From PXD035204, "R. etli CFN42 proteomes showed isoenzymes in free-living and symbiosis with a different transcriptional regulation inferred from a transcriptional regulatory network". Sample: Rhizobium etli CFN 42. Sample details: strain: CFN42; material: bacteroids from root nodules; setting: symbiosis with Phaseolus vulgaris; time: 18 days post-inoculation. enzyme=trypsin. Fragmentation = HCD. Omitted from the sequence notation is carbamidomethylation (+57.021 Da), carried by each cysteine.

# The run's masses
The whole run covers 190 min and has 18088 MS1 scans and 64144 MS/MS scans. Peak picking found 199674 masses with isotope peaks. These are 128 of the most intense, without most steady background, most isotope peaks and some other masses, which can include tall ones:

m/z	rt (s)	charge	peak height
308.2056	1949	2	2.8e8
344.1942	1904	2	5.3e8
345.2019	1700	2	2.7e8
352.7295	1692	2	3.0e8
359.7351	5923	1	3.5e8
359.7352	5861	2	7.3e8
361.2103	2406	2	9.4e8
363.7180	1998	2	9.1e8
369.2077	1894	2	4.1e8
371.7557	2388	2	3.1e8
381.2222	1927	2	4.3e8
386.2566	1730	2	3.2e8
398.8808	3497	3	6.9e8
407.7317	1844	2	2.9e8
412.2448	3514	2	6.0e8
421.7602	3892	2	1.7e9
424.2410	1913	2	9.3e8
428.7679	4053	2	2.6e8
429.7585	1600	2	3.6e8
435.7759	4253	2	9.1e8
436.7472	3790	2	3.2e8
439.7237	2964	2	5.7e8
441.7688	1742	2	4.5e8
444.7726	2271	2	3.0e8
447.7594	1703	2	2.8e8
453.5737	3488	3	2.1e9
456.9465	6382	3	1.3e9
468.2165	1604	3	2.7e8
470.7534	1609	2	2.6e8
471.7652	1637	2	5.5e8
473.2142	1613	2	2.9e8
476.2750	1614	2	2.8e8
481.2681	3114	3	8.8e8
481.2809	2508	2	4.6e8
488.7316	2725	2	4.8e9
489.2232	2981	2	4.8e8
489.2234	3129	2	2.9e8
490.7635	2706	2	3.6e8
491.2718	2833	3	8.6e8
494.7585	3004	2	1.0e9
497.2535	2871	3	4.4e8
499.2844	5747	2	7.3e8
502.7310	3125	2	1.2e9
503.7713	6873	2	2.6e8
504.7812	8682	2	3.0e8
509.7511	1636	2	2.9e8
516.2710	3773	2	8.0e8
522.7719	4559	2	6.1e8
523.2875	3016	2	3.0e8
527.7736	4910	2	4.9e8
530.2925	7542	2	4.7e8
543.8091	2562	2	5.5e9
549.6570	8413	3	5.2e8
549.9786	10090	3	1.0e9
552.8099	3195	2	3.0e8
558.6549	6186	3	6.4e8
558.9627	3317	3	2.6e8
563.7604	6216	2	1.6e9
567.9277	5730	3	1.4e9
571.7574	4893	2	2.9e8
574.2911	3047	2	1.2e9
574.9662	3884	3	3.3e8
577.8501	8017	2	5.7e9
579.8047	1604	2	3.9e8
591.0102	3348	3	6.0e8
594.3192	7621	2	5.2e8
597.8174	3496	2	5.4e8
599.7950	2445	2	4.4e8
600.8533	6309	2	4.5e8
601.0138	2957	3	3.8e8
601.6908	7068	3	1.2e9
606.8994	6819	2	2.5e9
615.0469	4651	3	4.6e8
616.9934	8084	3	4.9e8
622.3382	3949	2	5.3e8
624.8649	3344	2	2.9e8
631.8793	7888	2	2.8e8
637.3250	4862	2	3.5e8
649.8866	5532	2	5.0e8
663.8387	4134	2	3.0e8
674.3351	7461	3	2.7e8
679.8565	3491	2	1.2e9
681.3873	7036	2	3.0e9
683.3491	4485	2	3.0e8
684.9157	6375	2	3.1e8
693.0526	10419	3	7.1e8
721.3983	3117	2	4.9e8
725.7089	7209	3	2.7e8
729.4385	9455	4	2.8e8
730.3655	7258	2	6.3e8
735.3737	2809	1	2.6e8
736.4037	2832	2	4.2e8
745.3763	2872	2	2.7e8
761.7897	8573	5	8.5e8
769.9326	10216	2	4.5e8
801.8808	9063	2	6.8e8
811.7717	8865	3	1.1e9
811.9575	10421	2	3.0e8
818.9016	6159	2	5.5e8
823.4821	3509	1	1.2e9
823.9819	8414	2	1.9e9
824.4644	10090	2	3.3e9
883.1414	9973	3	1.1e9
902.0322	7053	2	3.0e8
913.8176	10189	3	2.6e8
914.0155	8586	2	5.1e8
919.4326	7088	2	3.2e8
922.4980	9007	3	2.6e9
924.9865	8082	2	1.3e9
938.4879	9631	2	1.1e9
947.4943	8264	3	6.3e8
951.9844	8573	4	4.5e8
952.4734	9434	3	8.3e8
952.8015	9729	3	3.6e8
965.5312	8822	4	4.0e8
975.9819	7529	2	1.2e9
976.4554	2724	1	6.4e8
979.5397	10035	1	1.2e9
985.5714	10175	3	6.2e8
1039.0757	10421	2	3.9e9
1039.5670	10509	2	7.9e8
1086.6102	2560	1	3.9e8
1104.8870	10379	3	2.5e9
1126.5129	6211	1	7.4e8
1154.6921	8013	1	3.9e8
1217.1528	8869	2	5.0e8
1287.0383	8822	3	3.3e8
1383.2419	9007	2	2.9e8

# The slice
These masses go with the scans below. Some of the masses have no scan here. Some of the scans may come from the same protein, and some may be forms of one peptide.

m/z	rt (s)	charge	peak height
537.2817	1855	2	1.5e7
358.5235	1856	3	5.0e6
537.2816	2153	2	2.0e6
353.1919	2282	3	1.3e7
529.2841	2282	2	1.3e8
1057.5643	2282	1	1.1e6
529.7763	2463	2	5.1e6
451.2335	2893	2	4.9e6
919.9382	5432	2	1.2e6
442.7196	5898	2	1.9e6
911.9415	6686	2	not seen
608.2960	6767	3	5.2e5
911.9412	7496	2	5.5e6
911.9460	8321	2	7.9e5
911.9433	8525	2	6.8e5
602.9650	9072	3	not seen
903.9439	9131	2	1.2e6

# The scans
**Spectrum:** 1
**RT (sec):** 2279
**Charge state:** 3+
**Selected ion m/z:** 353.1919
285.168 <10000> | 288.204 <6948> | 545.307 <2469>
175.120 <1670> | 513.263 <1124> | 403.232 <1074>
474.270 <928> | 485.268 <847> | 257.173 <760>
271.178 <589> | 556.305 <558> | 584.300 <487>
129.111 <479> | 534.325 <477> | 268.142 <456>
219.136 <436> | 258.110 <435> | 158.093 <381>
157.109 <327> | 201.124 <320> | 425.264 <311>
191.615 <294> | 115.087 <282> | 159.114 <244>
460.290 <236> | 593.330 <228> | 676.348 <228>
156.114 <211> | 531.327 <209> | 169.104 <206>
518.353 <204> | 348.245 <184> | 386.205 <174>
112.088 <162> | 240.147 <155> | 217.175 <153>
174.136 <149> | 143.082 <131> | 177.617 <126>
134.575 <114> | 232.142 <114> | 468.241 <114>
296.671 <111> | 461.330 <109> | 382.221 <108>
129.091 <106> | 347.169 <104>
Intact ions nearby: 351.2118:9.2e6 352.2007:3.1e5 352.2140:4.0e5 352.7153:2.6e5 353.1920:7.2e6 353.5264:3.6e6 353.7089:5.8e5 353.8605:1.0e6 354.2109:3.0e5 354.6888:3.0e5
Rank 1: RQPMAADLR
Posterior probability: 99%
From: Phosphate-specific transport system accessory protein PhoU (phoU, Q2KCV4)
Matched peaks: [(175.120, "y1+"), (288.204, "y2+"), (403.232, "y3+"), (474.270, "y4+"), (545.307, "y5+"), (676.348, "y6+"), (285.168, "b2+"), (382.221, "b3+"), (191.615, "b3++"), (513.263, "b4+"), (584.300, "b5+"), (157.109, "y1-H2O+"), (158.093, "y1-NH3+"), (271.178, "y2-NH3+"), (386.205, "y3-NH3+"), (268.142, "b2-NH3+"), (134.575, "b2-NH3++"), (257.173, "a2+"), (485.268, "a4+"), (556.305, "a5+"), (115.087, "int AA-CO"), (143.082, "int AA"), (258.110, "int AAD"), (112.088, "imm. R-NH3")]

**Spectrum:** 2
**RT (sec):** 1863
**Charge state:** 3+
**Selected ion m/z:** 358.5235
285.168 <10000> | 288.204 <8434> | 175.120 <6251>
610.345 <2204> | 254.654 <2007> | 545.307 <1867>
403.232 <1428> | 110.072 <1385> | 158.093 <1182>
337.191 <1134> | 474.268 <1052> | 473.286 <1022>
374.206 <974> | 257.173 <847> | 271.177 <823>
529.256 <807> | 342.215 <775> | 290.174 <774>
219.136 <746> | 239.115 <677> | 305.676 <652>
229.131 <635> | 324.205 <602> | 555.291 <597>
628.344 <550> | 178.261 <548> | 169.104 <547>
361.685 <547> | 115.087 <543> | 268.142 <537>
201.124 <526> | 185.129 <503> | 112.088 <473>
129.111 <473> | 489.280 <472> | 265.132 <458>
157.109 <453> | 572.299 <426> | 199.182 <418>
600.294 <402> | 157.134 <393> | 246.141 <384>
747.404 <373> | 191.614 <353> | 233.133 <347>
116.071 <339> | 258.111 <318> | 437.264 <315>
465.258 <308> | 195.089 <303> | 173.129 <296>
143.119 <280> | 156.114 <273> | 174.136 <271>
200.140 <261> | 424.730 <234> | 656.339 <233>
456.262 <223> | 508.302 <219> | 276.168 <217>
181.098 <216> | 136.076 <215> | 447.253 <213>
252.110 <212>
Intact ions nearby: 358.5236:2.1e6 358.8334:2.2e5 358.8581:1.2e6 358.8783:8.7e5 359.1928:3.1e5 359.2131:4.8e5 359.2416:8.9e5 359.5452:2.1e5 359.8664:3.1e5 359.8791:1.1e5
Against scan 1, this peptide measures about 15.99 Da heavier. Shared peaks include scan 1's b2+, b3++, y1+, y2+, y3+, y4+ and y5+. Shifted by that mass: scan 1's b4+ to 529.256, b5+ to 600.294.
Rank 1: RQPM(ox)AADLR
Posterior probability: 99%
From: Phosphate-specific transport system accessory protein PhoU (phoU, Q2KCV4)
Matched peaks: [(175.120, "y1+"), (288.204, "y2+"), (403.232, "y3+"), (474.268, "y4+"), (545.307, "y5+"), (285.168, "b2+"), (191.614, "b3++"), (529.256, "b4+"), (265.132, "b4++"), (600.294, "b5+"), (157.109, "y1-H2O+"), (158.093, "y1-NH3+"), (271.177, "y2-NH3+"), (456.262, "y4-H2O+"), (628.344, "y6-CH4SO+"), (268.142, "b2-NH3+"), (465.258, "b4-CH4SO+"), (257.173, "a2+"), (572.299, "a5+"), (337.191, "precursor-CH4SO+++"), (258.111, "int AAD"), (112.088, "imm. R-NH3")]

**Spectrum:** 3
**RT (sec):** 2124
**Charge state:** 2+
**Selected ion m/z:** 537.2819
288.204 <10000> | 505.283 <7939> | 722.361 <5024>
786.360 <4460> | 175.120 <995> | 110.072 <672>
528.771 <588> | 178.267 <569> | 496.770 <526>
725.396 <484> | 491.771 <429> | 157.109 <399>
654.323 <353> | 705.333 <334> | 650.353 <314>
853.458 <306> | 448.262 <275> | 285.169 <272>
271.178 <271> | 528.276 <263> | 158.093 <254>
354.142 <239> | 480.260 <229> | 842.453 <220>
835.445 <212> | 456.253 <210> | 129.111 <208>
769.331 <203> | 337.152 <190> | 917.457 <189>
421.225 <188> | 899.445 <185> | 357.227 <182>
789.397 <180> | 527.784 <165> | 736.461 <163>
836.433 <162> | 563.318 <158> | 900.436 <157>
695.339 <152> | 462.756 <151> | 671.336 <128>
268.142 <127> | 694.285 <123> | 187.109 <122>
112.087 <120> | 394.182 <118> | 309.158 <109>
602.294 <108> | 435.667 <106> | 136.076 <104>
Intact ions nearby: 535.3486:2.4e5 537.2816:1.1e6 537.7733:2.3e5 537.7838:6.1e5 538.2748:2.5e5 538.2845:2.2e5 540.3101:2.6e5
The same neutral mass as scan 2, in a different charge state, but 4 min later. The peaks in common include scan 2's b2+, y1+ and y2+.
Rank 1: RQPM(ox)AADLR
Posterior probability: 75%
Close rivals: RQPMASDLR, probability 20%
Another sequence also explains some of the peaks.
From: Phosphate-specific transport system accessory protein PhoU (phoU, Q2KCV4), if the peptide is right
Matched peaks for the leading candidate: [(175.120, "y1+"), (288.204, "y2+"), (789.397, "y7+"), (917.457, "y8+"), (285.169, "b2+"), (671.336, "b6+"), (786.360, "b7+"), (899.445, "b8+"), (157.109, "y1-H2O+"), (158.093, "y1-NH3+"), (271.178, "y2-NH3+"), (725.396, "y7-CH4SO+"), (853.458, "y8-CH4SO+"), (900.436, "y8-NH3+"), (268.142, "b2-NH3+"), (722.361, "b7-CH4SO+"), (769.331, "b7-NH3+"), (835.445, "b8-CH4SO+"), (505.283, "precursor-CH4SO++"), (528.276, "precursor-H2O++"), (528.771, "precursor-NH3++"), (112.087, "imm. R-NH3")]

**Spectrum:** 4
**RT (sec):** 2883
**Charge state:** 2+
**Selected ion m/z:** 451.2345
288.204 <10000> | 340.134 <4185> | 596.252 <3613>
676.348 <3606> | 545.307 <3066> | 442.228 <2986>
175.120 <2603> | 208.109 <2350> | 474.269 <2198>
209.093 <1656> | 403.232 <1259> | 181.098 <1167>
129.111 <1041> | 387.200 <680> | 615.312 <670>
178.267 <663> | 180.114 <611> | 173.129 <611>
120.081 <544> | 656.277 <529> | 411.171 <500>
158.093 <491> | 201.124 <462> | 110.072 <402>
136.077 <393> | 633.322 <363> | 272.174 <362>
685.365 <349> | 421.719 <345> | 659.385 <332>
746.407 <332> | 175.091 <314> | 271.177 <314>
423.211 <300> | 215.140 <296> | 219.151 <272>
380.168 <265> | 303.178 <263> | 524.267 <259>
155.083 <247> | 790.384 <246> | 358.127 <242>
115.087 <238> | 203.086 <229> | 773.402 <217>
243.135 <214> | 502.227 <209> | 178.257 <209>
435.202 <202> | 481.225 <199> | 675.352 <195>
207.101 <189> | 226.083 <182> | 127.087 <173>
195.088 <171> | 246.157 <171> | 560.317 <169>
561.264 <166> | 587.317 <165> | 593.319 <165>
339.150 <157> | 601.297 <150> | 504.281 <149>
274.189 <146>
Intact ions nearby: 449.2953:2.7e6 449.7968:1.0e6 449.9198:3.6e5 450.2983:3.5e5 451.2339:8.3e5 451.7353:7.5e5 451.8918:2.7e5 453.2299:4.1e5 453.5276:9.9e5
Against scan 1, this peptide measures about 156.10 Da lighter. The peaks in common include that scan's y1+, y2+, y3+, y4+, y5+ and y6+.
Rank 1: QPMAADLR
Posterior probability: 99%
From: Phosphate-specific transport system accessory protein PhoU (phoU, Q2KCV4)
Matched peaks: [(175.120, "y1+"), (288.204, "y2+"), (403.232, "y3+"), (474.269, "y4+"), (545.307, "y5+"), (676.348, "y6+"), (773.402, "y7+"), (387.200, "y7++"), (158.093, "y1-NH3+"), (271.177, "y2-NH3+"), (208.109, "b2-H2O+"), (209.093, "b2-NH3+"), (339.150, "b3-H2O+"), (340.134, "b3-NH3+"), (411.171, "b4-NH3+"), (481.225, "b5-H2O+"), (596.252, "b6-H2O+"), (442.228, "precursor-H2O++"), (175.091, "int MA-CO"), (203.086, "int MA")]

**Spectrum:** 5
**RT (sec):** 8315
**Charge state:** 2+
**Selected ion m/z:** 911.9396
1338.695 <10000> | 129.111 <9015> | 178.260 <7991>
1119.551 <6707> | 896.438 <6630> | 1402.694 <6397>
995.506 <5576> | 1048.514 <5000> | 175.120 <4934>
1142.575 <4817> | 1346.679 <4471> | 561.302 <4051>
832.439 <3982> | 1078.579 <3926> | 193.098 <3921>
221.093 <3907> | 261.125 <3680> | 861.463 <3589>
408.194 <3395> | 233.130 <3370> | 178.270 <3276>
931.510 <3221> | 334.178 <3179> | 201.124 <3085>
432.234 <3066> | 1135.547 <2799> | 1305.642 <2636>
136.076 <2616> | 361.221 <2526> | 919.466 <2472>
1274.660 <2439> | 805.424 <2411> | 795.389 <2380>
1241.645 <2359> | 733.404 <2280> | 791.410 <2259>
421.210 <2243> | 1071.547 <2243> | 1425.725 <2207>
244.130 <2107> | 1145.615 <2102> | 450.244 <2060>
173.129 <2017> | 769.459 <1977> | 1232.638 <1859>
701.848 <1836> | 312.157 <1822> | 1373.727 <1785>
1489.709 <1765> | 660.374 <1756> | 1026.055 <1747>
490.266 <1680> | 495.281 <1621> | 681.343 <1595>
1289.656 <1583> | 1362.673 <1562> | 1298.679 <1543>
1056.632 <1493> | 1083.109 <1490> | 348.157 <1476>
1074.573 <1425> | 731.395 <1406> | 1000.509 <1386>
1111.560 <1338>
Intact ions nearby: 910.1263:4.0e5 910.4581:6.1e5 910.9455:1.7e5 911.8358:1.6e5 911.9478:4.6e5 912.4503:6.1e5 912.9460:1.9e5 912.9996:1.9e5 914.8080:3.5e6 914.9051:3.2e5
Rank 1: ISEM(ox)GGLAEQMVAESVR
Posterior probability: 99%
From: Phosphate-specific transport system accessory protein PhoU (phoU, Q2KCV4)
Matched peaks: [(175.120, "y1+"), (361.221, "y3+"), (490.266, "y4+"), (561.302, "y5+"), (660.374, "y6+"), (791.410, "y7+"), (919.466, "y8+"), (1048.514, "y9+"), (1119.551, "y10+"), (1232.638, "y11+"), (1289.656, "y12+"), (1346.679, "y13+"), (201.124, "b2+"), (312.157, "b3-H2O+"), (173.129, "a2+")]

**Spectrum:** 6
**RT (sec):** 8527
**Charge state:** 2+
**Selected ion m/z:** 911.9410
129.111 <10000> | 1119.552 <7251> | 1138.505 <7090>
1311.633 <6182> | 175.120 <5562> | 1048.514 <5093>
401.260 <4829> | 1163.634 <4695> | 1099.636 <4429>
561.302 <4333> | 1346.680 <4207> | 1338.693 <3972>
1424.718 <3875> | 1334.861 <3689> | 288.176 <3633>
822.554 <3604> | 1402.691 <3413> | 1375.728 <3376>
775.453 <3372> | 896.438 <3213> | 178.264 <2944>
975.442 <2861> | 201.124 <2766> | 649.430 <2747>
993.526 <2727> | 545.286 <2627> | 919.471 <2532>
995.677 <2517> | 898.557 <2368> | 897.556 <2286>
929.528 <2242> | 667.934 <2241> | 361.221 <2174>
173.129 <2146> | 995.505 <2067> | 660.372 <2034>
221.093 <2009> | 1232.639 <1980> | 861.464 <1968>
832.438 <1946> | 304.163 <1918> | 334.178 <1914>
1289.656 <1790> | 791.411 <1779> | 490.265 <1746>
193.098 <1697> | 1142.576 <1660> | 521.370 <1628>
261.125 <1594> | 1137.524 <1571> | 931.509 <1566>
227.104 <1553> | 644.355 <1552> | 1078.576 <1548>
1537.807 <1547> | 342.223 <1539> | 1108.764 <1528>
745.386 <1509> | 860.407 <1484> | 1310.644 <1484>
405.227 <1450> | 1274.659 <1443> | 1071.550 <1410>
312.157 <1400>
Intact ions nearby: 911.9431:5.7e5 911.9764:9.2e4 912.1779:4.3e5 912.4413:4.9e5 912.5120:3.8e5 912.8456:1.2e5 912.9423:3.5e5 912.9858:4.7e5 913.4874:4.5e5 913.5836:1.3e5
Same precursor as scan 5, but 4 min later. Shared peaks include scan 5's y6+, y7+, y8+, y9+, y10+, y11+, y12+ and y13+.
Rank 1: ISEM(ox)GGLAEQMVAESVR
Posterior probability: 99%
From: Phosphate-specific transport system accessory protein PhoU (phoU, Q2KCV4)
Matched peaks: [(175.120, "y1+"), (361.221, "y3+"), (490.265, "y4+"), (561.302, "y5+"), (660.372, "y6+"), (791.411, "y7+"), (919.471, "y8+"), (1048.514, "y9+"), (1119.552, "y10+"), (1232.639, "y11+"), (1289.656, "y12+"), (1346.680, "y13+"), (201.124, "b2+"), (312.157, "b3-H2O+"), (173.129, "a2+")]

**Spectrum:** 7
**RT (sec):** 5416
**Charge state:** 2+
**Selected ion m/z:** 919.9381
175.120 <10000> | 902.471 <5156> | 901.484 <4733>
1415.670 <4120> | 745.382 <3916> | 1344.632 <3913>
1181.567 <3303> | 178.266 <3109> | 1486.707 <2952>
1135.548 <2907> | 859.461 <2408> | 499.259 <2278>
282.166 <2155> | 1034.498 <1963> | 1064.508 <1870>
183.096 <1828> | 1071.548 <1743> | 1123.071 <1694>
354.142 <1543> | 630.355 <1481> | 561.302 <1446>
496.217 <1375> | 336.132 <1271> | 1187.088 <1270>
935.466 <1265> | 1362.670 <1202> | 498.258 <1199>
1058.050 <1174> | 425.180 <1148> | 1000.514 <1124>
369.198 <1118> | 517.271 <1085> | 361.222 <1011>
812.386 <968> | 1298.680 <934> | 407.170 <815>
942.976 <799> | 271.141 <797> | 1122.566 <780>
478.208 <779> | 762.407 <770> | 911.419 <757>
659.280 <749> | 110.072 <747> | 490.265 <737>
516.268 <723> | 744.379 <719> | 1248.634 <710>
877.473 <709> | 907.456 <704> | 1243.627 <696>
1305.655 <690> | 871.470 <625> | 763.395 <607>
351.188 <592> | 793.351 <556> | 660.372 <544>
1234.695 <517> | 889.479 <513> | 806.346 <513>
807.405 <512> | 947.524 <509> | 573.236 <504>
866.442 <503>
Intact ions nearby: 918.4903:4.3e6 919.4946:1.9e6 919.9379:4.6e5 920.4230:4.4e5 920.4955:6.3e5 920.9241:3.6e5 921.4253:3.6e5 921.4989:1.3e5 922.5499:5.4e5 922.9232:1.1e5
Relative to scan 6, this peptide measures about 15.99 Da heavier. Shared peaks include scan 6's y1+, y3+, y4+, y5+ and y6+. Shifted by that mass: that scan's y7+ to 807.405, y8+ to 935.466, y9+ to 1064.508, y10+ to 1135.548, y11+ to 1248.634.
Rank 1: ISEM(ox)GGLAEQM(ox)VAESVR
Posterior probability: 99%
From: Phosphate-specific transport system accessory protein PhoU (phoU, Q2KCV4)
Matched peaks: [(175.120, "y1+"), (361.222, "y3+"), (490.265, "y4+"), (561.302, "y5+"), (660.372, "y6+"), (807.405, "y7+"), (935.466, "y8+"), (1064.508, "y9+"), (1135.548, "y10+"), (1248.634, "y11+"), (1305.655, "y12+"), (1362.670, "y13+"), (871.470, "y8-CH4SO+"), (1000.514, "y9-CH4SO+"), (1071.548, "y10-CH4SO+"), (1298.680, "y13-CH4SO+"), (573.236, "b6-H2O+"), (911.419, "precursor-NH3++")]
Further peaks fit a co-eluting peptide: ESHAAYFLQEQEMTR (2+), giving b3+ 354.142, b4+ 425.180, b5+ 496.217, b6+ 659.280, y6+ 793.351, b7+ 806.346, y8+ 1034.498, y9+ 1181.567, y10+ 1344.632, y11+ 1415.670, y12+ 1486.707

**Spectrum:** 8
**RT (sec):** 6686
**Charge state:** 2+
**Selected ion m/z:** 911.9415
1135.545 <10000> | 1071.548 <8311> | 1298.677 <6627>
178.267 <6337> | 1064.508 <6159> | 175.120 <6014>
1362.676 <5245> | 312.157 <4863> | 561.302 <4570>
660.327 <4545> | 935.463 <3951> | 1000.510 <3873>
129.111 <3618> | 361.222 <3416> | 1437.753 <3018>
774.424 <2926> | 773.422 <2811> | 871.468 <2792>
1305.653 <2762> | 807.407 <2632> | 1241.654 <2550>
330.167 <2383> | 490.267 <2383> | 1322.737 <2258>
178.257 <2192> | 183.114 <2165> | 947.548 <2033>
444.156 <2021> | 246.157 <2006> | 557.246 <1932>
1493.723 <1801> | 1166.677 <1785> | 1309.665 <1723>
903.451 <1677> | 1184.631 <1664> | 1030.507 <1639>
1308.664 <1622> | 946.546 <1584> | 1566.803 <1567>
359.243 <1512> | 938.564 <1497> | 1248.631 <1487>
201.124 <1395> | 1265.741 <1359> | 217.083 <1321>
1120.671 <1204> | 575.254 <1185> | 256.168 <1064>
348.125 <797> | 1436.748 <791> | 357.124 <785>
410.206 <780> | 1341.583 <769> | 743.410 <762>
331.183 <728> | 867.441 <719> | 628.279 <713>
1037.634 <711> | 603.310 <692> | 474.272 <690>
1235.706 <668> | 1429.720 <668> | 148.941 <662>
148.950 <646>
The same precursor as scan 6, but 31 min earlier. A modification may sit on another residue here, which would move the fragments between the two sites. Shared peaks include scan 6's b2+, y1+, y3+, y4+ and y5+.
Rank 1: ISEMGGLAEQM(ox)VAESVR
Posterior probability: 99%
From: Phosphate-specific transport system accessory protein PhoU (phoU, Q2KCV4)
Matched peaks: [(175.120, "y1+"), (361.222, "y3+"), (490.267, "y4+"), (561.302, "y5+"), (807.407, "y7+"), (935.463, "y8+"), (1064.508, "y9+"), (1135.545, "y10+"), (1248.631, "y11+"), (1305.653, "y12+"), (1362.676, "y13+"), (1493.723, "y14+"), (201.124, "b2+"), (330.167, "b3+"), (575.254, "b6+"), (743.410, "y7-CH4SO+"), (871.468, "y8-CH4SO+"), (1000.510, "y9-CH4SO+"), (1071.548, "y10-CH4SO+"), (1184.631, "y11-CH4SO+"), (1241.654, "y12-CH4SO+"), (1298.677, "y13-CH4SO+"), (1429.720, "y14-CH4SO+"), (183.114, "b2-H2O+"), (312.157, "b3-H2O+"), (557.246, "b6-H2O+"), (217.083, "int SE"), (348.125, "int SEM")]

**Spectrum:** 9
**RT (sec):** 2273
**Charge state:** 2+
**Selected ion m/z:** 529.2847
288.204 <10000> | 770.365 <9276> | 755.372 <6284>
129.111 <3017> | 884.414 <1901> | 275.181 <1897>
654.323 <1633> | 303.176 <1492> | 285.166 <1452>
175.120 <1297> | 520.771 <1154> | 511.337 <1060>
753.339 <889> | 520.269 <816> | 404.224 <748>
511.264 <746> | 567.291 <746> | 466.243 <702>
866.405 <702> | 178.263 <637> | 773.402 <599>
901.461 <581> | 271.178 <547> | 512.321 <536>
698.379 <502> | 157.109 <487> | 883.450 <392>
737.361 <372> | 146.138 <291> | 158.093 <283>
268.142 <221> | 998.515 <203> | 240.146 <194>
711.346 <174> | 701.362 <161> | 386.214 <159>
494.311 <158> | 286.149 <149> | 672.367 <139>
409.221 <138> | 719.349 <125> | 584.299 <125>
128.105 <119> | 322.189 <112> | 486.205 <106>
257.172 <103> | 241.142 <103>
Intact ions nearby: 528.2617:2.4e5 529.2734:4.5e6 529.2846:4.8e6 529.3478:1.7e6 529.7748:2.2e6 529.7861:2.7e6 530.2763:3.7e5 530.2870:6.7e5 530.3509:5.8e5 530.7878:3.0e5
Same neutral mass as scan 1, at another charge and at about the same time. Recurring here: that scan's b2+, b5+, y1+ and y2+.
Rank 1: RQPMAADLR
Posterior probability: 99%
From: Phosphate-specific transport system accessory protein PhoU (phoU, Q2KCV4)
Matched peaks: [(175.120, "y1+"), (288.204, "y2+"), (773.402, "y7+"), (901.461, "y8+"), (285.166, "b2+"), (584.299, "b5+"), (770.365, "b7+"), (883.450, "b8+"), (157.109, "y1-H2O+"), (158.093, "y1-NH3+"), (271.178, "y2-NH3+"), (268.142, "b2-NH3+"), (753.339, "b7-NH3+"), (257.172, "a2+"), (520.771, "precursor-NH3++"), (486.205, "int PMAAD")]

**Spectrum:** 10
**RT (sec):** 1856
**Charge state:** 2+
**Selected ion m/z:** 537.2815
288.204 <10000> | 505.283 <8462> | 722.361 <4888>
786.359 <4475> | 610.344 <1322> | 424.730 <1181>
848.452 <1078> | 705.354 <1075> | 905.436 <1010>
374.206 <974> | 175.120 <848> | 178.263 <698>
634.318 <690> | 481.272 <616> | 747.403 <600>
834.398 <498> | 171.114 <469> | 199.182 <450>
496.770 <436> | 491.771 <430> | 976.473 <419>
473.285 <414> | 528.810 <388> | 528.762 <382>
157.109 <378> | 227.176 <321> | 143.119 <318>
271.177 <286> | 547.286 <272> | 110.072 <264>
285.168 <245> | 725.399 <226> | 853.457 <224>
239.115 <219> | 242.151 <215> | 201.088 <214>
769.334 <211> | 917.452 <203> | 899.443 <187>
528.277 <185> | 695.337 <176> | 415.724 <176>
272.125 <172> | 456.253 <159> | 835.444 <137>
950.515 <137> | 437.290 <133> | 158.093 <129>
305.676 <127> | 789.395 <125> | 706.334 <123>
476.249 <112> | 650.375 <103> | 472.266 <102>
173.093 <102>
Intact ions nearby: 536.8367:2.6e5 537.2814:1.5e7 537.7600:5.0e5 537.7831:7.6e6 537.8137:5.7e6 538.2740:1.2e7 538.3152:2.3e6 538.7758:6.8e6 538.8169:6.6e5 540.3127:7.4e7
The same neutral mass as scan 2, at another charge and at about the same time. The peaks in common include scan 2's b2+, y1+ and y2+.
Rank 1: RQPM(ox)AADLR
Posterior probability: 85%
Close rivals: RQPMASDLR, probability 15%
Another sequence also explains some of the peaks.
From: Phosphate-specific transport system accessory protein PhoU (phoU, Q2KCV4)
Matched peaks for the leading candidate: [(175.120, "y1+"), (288.204, "y2+"), (789.395, "y7+"), (917.452, "y8+"), (285.168, "b2+"), (786.359, "b7+"), (899.443, "b8+"), (157.109, "y1-H2O+"), (158.093, "y1-NH3+"), (271.177, "y2-NH3+"), (725.399, "y7-CH4SO+"), (853.457, "y8-CH4SO+"), (722.361, "b7-CH4SO+"), (769.334, "b7-NH3+"), (835.444, "b8-CH4SO+"), (505.283, "precursor-CH4SO++"), (528.277, "precursor-H2O++")]
Further peaks fit a co-eluting peptide: ILTHHNALR (2+), giving b2+ 227.176, y4+ 473.285, y5+ 610.344, y6+ 747.403, y7+ 848.452

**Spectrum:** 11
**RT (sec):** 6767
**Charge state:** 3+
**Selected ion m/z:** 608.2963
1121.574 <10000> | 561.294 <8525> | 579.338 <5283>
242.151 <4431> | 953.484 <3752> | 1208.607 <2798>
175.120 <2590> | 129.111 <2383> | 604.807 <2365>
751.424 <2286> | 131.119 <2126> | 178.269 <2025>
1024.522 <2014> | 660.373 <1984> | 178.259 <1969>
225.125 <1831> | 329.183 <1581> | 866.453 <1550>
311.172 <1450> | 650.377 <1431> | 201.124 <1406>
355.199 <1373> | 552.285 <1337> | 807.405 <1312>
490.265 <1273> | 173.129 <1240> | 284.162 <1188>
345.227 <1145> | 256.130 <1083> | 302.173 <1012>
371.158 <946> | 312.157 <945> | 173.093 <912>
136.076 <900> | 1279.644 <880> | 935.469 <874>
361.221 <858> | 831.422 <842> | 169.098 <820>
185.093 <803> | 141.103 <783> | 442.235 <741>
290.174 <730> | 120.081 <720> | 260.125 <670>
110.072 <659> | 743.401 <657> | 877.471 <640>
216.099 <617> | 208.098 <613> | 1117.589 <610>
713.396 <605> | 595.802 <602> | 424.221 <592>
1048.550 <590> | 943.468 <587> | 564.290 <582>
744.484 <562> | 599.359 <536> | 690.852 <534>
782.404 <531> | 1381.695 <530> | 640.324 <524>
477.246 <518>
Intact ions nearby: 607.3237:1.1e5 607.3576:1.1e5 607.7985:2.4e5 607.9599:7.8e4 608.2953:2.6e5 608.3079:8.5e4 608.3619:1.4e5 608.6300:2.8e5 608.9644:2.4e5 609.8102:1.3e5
Same neutral mass as scan 6, in a different charge state, but 29 min earlier. A modification may sit on another residue here, which would move the fragments between the two sites. Recurring here: that scan's b2+, y1+, y3+, y4+, y5+ and y6+.
Rank 1: ISEMGGLAEQM(ox)VAESVR
Posterior probability: 99%
From: Phosphate-specific transport system accessory protein PhoU (phoU, Q2KCV4)
Matched peaks: [(175.120, "y1+"), (361.221, "y3+"), (490.265, "y4+"), (561.294, "y5+"), (660.373, "y6+"), (807.405, "y7+"), (935.469, "y8+"), (201.124, "b2+"), (312.157, "b3-H2O+"), (173.129, "a2+"), (302.173, "a3+"), (242.151, "int GLA"), (442.235, "int LAEQ")]

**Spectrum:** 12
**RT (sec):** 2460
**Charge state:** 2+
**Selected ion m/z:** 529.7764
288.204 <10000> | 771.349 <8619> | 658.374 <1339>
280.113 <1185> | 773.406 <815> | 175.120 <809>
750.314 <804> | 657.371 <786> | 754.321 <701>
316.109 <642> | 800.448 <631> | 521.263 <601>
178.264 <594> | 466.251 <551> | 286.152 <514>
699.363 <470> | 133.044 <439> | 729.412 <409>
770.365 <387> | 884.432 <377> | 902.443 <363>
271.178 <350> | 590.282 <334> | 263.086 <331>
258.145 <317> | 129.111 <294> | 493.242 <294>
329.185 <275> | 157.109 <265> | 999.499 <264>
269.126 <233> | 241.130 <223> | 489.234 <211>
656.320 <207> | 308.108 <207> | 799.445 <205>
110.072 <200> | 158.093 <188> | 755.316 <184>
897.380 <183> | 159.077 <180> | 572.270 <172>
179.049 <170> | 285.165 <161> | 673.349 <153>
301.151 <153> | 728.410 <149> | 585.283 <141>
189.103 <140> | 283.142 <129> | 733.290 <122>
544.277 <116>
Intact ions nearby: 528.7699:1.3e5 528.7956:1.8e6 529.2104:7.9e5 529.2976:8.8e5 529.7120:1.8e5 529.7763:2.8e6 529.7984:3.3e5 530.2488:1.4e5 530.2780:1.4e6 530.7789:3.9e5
Against scan 9, this peptide measures about 0.98 Da heavier. Recurring here: scan 9's y1+, y2+ and y7+. Moved by the same mass: scan 9's b2+ to 286.152, b5+ to 585.283, b7+ to 771.349, b8+ to 884.432, y8+ to 902.443.
Rank 1: RQ(deam)PMAADLR
Posterior probability: 99%
From: Phosphate-specific transport system accessory protein PhoU (phoU, Q2KCV4)
Matched peaks: [(175.120, "y1+"), (288.204, "y2+"), (773.406, "y7+"), (902.443, "y8+"), (286.152, "b2+"), (585.283, "b5+"), (656.320, "b6+"), (771.349, "b7+"), (884.432, "b8+"), (157.109, "y1-H2O+"), (158.093, "y1-NH3+"), (271.178, "y2-NH3+"), (269.126, "b2-NH3+"), (754.321, "b7-NH3+"), (521.263, "precursor-NH3++")]

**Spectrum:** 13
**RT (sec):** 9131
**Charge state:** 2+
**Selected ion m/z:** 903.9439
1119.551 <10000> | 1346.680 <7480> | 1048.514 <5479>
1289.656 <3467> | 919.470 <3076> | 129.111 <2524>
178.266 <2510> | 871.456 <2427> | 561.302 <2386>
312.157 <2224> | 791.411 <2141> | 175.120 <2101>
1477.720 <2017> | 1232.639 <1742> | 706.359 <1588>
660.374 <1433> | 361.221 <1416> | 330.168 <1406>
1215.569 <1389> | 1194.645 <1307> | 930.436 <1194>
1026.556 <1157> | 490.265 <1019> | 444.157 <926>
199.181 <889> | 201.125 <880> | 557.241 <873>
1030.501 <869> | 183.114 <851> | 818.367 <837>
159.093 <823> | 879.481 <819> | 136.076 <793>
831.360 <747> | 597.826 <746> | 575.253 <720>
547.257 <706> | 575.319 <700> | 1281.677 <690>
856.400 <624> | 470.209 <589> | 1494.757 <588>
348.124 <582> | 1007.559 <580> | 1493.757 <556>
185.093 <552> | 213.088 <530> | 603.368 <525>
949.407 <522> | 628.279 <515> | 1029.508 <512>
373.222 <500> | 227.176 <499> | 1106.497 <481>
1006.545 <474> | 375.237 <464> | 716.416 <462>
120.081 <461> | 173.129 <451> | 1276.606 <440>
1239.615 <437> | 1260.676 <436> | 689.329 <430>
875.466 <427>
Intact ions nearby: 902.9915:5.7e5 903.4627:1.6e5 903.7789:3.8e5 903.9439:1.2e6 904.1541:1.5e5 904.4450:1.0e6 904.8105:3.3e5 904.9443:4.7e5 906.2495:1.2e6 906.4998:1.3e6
Relative to scan 5, the neutral mass is about 15.99 Da lighter. The peaks in common include scan 5's y6+, y7+, y8+, y9+, y10+, y11+, y12+ and y13+.
Rank 1: ISEMGGLAEQMVAESVR
Posterior probability: 99%
From: Phosphate-specific transport system accessory protein PhoU (phoU, Q2KCV4)
Matched peaks: [(175.120, "y1+"), (361.221, "y3+"), (490.265, "y4+"), (561.302, "y5+"), (660.374, "y6+"), (791.411, "y7+"), (919.470, "y8+"), (1048.514, "y9+"), (1119.551, "y10+"), (1232.639, "y11+"), (1289.656, "y12+"), (1346.680, "y13+"), (1477.720, "y14+"), (201.125, "b2+"), (330.168, "b3+"), (575.253, "b6+"), (1030.501, "y9-H2O+"), (183.114, "b2-H2O+"), (312.157, "b3-H2O+"), (557.241, "b6-H2O+"), (173.129, "a2+"), (547.257, "a6+"), (348.124, "int SEM")]

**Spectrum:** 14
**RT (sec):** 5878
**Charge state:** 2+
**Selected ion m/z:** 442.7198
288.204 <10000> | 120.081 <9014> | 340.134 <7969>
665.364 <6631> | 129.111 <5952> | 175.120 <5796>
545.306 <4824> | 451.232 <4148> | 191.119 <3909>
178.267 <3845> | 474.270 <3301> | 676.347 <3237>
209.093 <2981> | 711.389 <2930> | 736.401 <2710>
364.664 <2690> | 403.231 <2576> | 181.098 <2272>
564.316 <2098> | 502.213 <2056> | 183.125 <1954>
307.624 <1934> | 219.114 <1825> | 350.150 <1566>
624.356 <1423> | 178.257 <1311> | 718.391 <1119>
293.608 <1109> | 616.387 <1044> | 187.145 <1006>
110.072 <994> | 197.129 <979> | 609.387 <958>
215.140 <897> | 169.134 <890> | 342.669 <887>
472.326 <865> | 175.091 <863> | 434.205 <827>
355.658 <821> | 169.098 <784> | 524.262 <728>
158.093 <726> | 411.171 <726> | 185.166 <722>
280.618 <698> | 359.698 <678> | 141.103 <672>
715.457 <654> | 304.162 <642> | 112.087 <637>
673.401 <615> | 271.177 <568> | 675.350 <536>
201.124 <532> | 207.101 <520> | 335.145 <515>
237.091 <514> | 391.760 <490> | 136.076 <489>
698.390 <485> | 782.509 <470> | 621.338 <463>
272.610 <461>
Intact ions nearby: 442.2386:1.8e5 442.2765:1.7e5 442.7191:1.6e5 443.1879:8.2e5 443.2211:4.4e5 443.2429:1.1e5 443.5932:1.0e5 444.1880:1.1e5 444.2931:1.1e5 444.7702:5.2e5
Relative to scan 4, this peptide measures about 17.03 Da lighter. The peaks in common include that scan's y1+, y2+, y3+, y4+, y5+ and y6+.
Rank 1: (pyro)-QPMAADLR
Posterior probability: 99%
From: Phosphate-specific transport system accessory protein PhoU (phoU, Q2KCV4)
Matched peaks: [(175.120, "y1+"), (288.204, "y2+"), (403.231, "y3+"), (474.270, "y4+"), (545.306, "y5+"), (676.347, "y6+"), (209.093, "b2+"), (340.134, "b3+"), (411.171, "b4+"), (158.093, "y1-NH3+"), (271.177, "y2-NH3+"), (181.098, "a2+"), (434.205, "precursor-NH3++"), (112.087, "imm. R-NH3")]
Further peaks fit a co-eluting peptide: FATLFER (2+), giving b2+ 219.114, y2+ 304.162, y3+ 451.232, y4+ 564.316, y5+ 665.364, y6+ 736.401

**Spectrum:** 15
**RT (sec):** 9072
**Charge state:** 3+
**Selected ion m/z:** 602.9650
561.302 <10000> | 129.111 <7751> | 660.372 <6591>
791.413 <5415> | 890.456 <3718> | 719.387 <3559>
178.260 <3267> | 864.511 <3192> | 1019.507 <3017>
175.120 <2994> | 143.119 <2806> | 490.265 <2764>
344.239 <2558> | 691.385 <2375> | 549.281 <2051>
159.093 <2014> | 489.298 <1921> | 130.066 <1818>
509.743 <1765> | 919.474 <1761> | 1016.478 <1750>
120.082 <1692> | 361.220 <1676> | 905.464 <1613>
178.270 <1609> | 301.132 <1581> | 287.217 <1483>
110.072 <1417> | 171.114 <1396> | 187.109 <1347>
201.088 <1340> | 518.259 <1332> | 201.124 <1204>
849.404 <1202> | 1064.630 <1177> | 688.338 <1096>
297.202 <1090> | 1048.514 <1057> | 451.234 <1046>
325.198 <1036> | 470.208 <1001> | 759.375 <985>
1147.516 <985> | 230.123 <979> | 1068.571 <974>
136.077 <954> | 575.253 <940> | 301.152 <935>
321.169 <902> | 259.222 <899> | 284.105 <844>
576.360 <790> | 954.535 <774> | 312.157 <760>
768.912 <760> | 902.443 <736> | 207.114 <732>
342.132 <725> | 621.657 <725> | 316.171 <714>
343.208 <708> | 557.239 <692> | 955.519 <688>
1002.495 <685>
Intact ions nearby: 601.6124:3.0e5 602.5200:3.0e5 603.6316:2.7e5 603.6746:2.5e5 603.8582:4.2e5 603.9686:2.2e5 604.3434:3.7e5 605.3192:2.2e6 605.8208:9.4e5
Same neutral mass as scan 13, in a different charge state. The peaks in common include that scan's y1+, y3+, y4+, y5+, y6+, y7+, y8+ and y9+.
Rank 1: ISEMGGLAEQMVAESVR
Posterior probability: 99%
From: Phosphate-specific transport system accessory protein PhoU (phoU, Q2KCV4)
Matched peaks: [(175.120, "y1+"), (361.220, "y3+"), (490.265, "y4+"), (561.302, "y5+"), (660.372, "y6+"), (791.413, "y7+"), (919.474, "y8+"), (1048.514, "y9+"), (201.124, "b2+"), (575.253, "b6+"), (688.338, "b7+"), (759.375, "b8+"), (1016.478, "b10+"), (1147.516, "b11+"), (343.208, "y3-H2O+"), (902.443, "y8-NH3+"), (451.234, "y8-H2O++"), (312.157, "b3-H2O+"), (557.239, "b6-H2O+")]

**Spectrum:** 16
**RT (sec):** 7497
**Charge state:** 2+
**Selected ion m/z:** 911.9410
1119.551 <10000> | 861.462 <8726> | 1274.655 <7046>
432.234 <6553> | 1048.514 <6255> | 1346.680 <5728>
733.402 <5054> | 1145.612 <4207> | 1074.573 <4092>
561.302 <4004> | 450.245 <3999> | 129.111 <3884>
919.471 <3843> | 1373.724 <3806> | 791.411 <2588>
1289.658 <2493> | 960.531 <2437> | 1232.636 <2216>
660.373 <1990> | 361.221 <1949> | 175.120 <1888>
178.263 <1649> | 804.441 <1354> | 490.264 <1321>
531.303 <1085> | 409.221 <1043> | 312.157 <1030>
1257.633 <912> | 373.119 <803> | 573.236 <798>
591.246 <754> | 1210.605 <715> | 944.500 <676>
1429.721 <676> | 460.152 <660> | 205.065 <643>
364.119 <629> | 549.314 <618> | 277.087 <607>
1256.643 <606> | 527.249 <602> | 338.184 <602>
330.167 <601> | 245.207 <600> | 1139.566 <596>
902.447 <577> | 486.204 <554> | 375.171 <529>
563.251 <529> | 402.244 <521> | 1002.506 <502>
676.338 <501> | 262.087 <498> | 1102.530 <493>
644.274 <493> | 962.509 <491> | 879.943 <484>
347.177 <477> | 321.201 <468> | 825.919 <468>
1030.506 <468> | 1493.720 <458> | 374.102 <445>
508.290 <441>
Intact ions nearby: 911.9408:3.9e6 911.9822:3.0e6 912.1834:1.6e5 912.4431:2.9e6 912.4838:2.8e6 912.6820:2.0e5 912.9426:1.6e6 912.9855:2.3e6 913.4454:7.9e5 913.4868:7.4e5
The same precursor as scan 6, but 17 min earlier. Shared peaks include scan 6's y6+, y7+, y8+, y9+, y10+, y11+, y12+ and y13+.
Rank 1: ISEM(ox)GGLAEQMVAESVR
Posterior probability: 99%
From: Phosphate-specific transport system accessory protein PhoU (phoU, Q2KCV4)
Matched peaks: [(175.120, "y1+"), (361.221, "y3+"), (490.264, "y4+"), (561.302, "y5+"), (660.373, "y6+"), (791.411, "y7+"), (919.471, "y8+"), (1048.514, "y9+"), (1119.551, "y10+"), (1232.636, "y11+"), (1289.658, "y12+"), (1346.680, "y13+"), (1493.720, "y14+"), (330.167, "b3+"), (591.246, "b6+"), (902.447, "y8-NH3+"), (1030.506, "y9-H2O+"), (1102.530, "y10-NH3+"), (1429.721, "y14-CH4SO+"), (312.157, "b3-H2O+"), (527.249, "b6-CH4SO+"), (573.236, "b6-H2O+"), (563.251, "a6+"), (879.943, "precursor-CH4SO++"), (205.065, "int M(ox)G"), (262.087, "int M(ox)GG"), (277.087, "int EM(ox)"), (364.119, "int SEM(ox)"), (375.171, "int M(ox)GGL")]

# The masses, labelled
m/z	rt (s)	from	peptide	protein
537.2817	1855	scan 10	RQPM(ox)AADLR	phoU
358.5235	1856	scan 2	RQPM(ox)AADLR	phoU
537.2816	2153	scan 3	RQPM(ox)AADLR (uncertain)	phoU, if the peptide is right
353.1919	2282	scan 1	RQPMAADLR	phoU
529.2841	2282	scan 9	RQPMAADLR	phoU
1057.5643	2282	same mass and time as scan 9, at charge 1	RQPMAADLR	phoU
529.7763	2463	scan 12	RQ(deam)PMAADLR	phoU
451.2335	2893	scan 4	QPMAADLR	phoU
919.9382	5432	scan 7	ISEM(ox)GGLAEQM(ox)VAESVR	phoU
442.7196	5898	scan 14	(pyro)-QPMAADLR	phoU
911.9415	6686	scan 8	ISEMGGLAEQM(ox)VAESVR	phoU
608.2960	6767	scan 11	ISEMGGLAEQM(ox)VAESVR	phoU
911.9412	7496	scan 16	ISEM(ox)GGLAEQMVAESVR	phoU
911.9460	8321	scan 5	ISEM(ox)GGLAEQMVAESVR	phoU
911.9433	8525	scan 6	ISEM(ox)GGLAEQMVAESVR	phoU
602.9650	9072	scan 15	ISEMGGLAEQMVAESVR	phoU
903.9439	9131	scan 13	ISEMGGLAEQMVAESVR	phoU

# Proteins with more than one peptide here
- Scans 1, 2, 4, 5, 6, 7, 8, 9, 10, 11, 12, 13, 14, 15 and 16: 3 peptides of Phosphate-specific transport system accessory protein PhoU (phoU, Q2KCV4). These scans cover residues 21-37 and 75-83 of its 237 residues. Scan 3 may belong here too.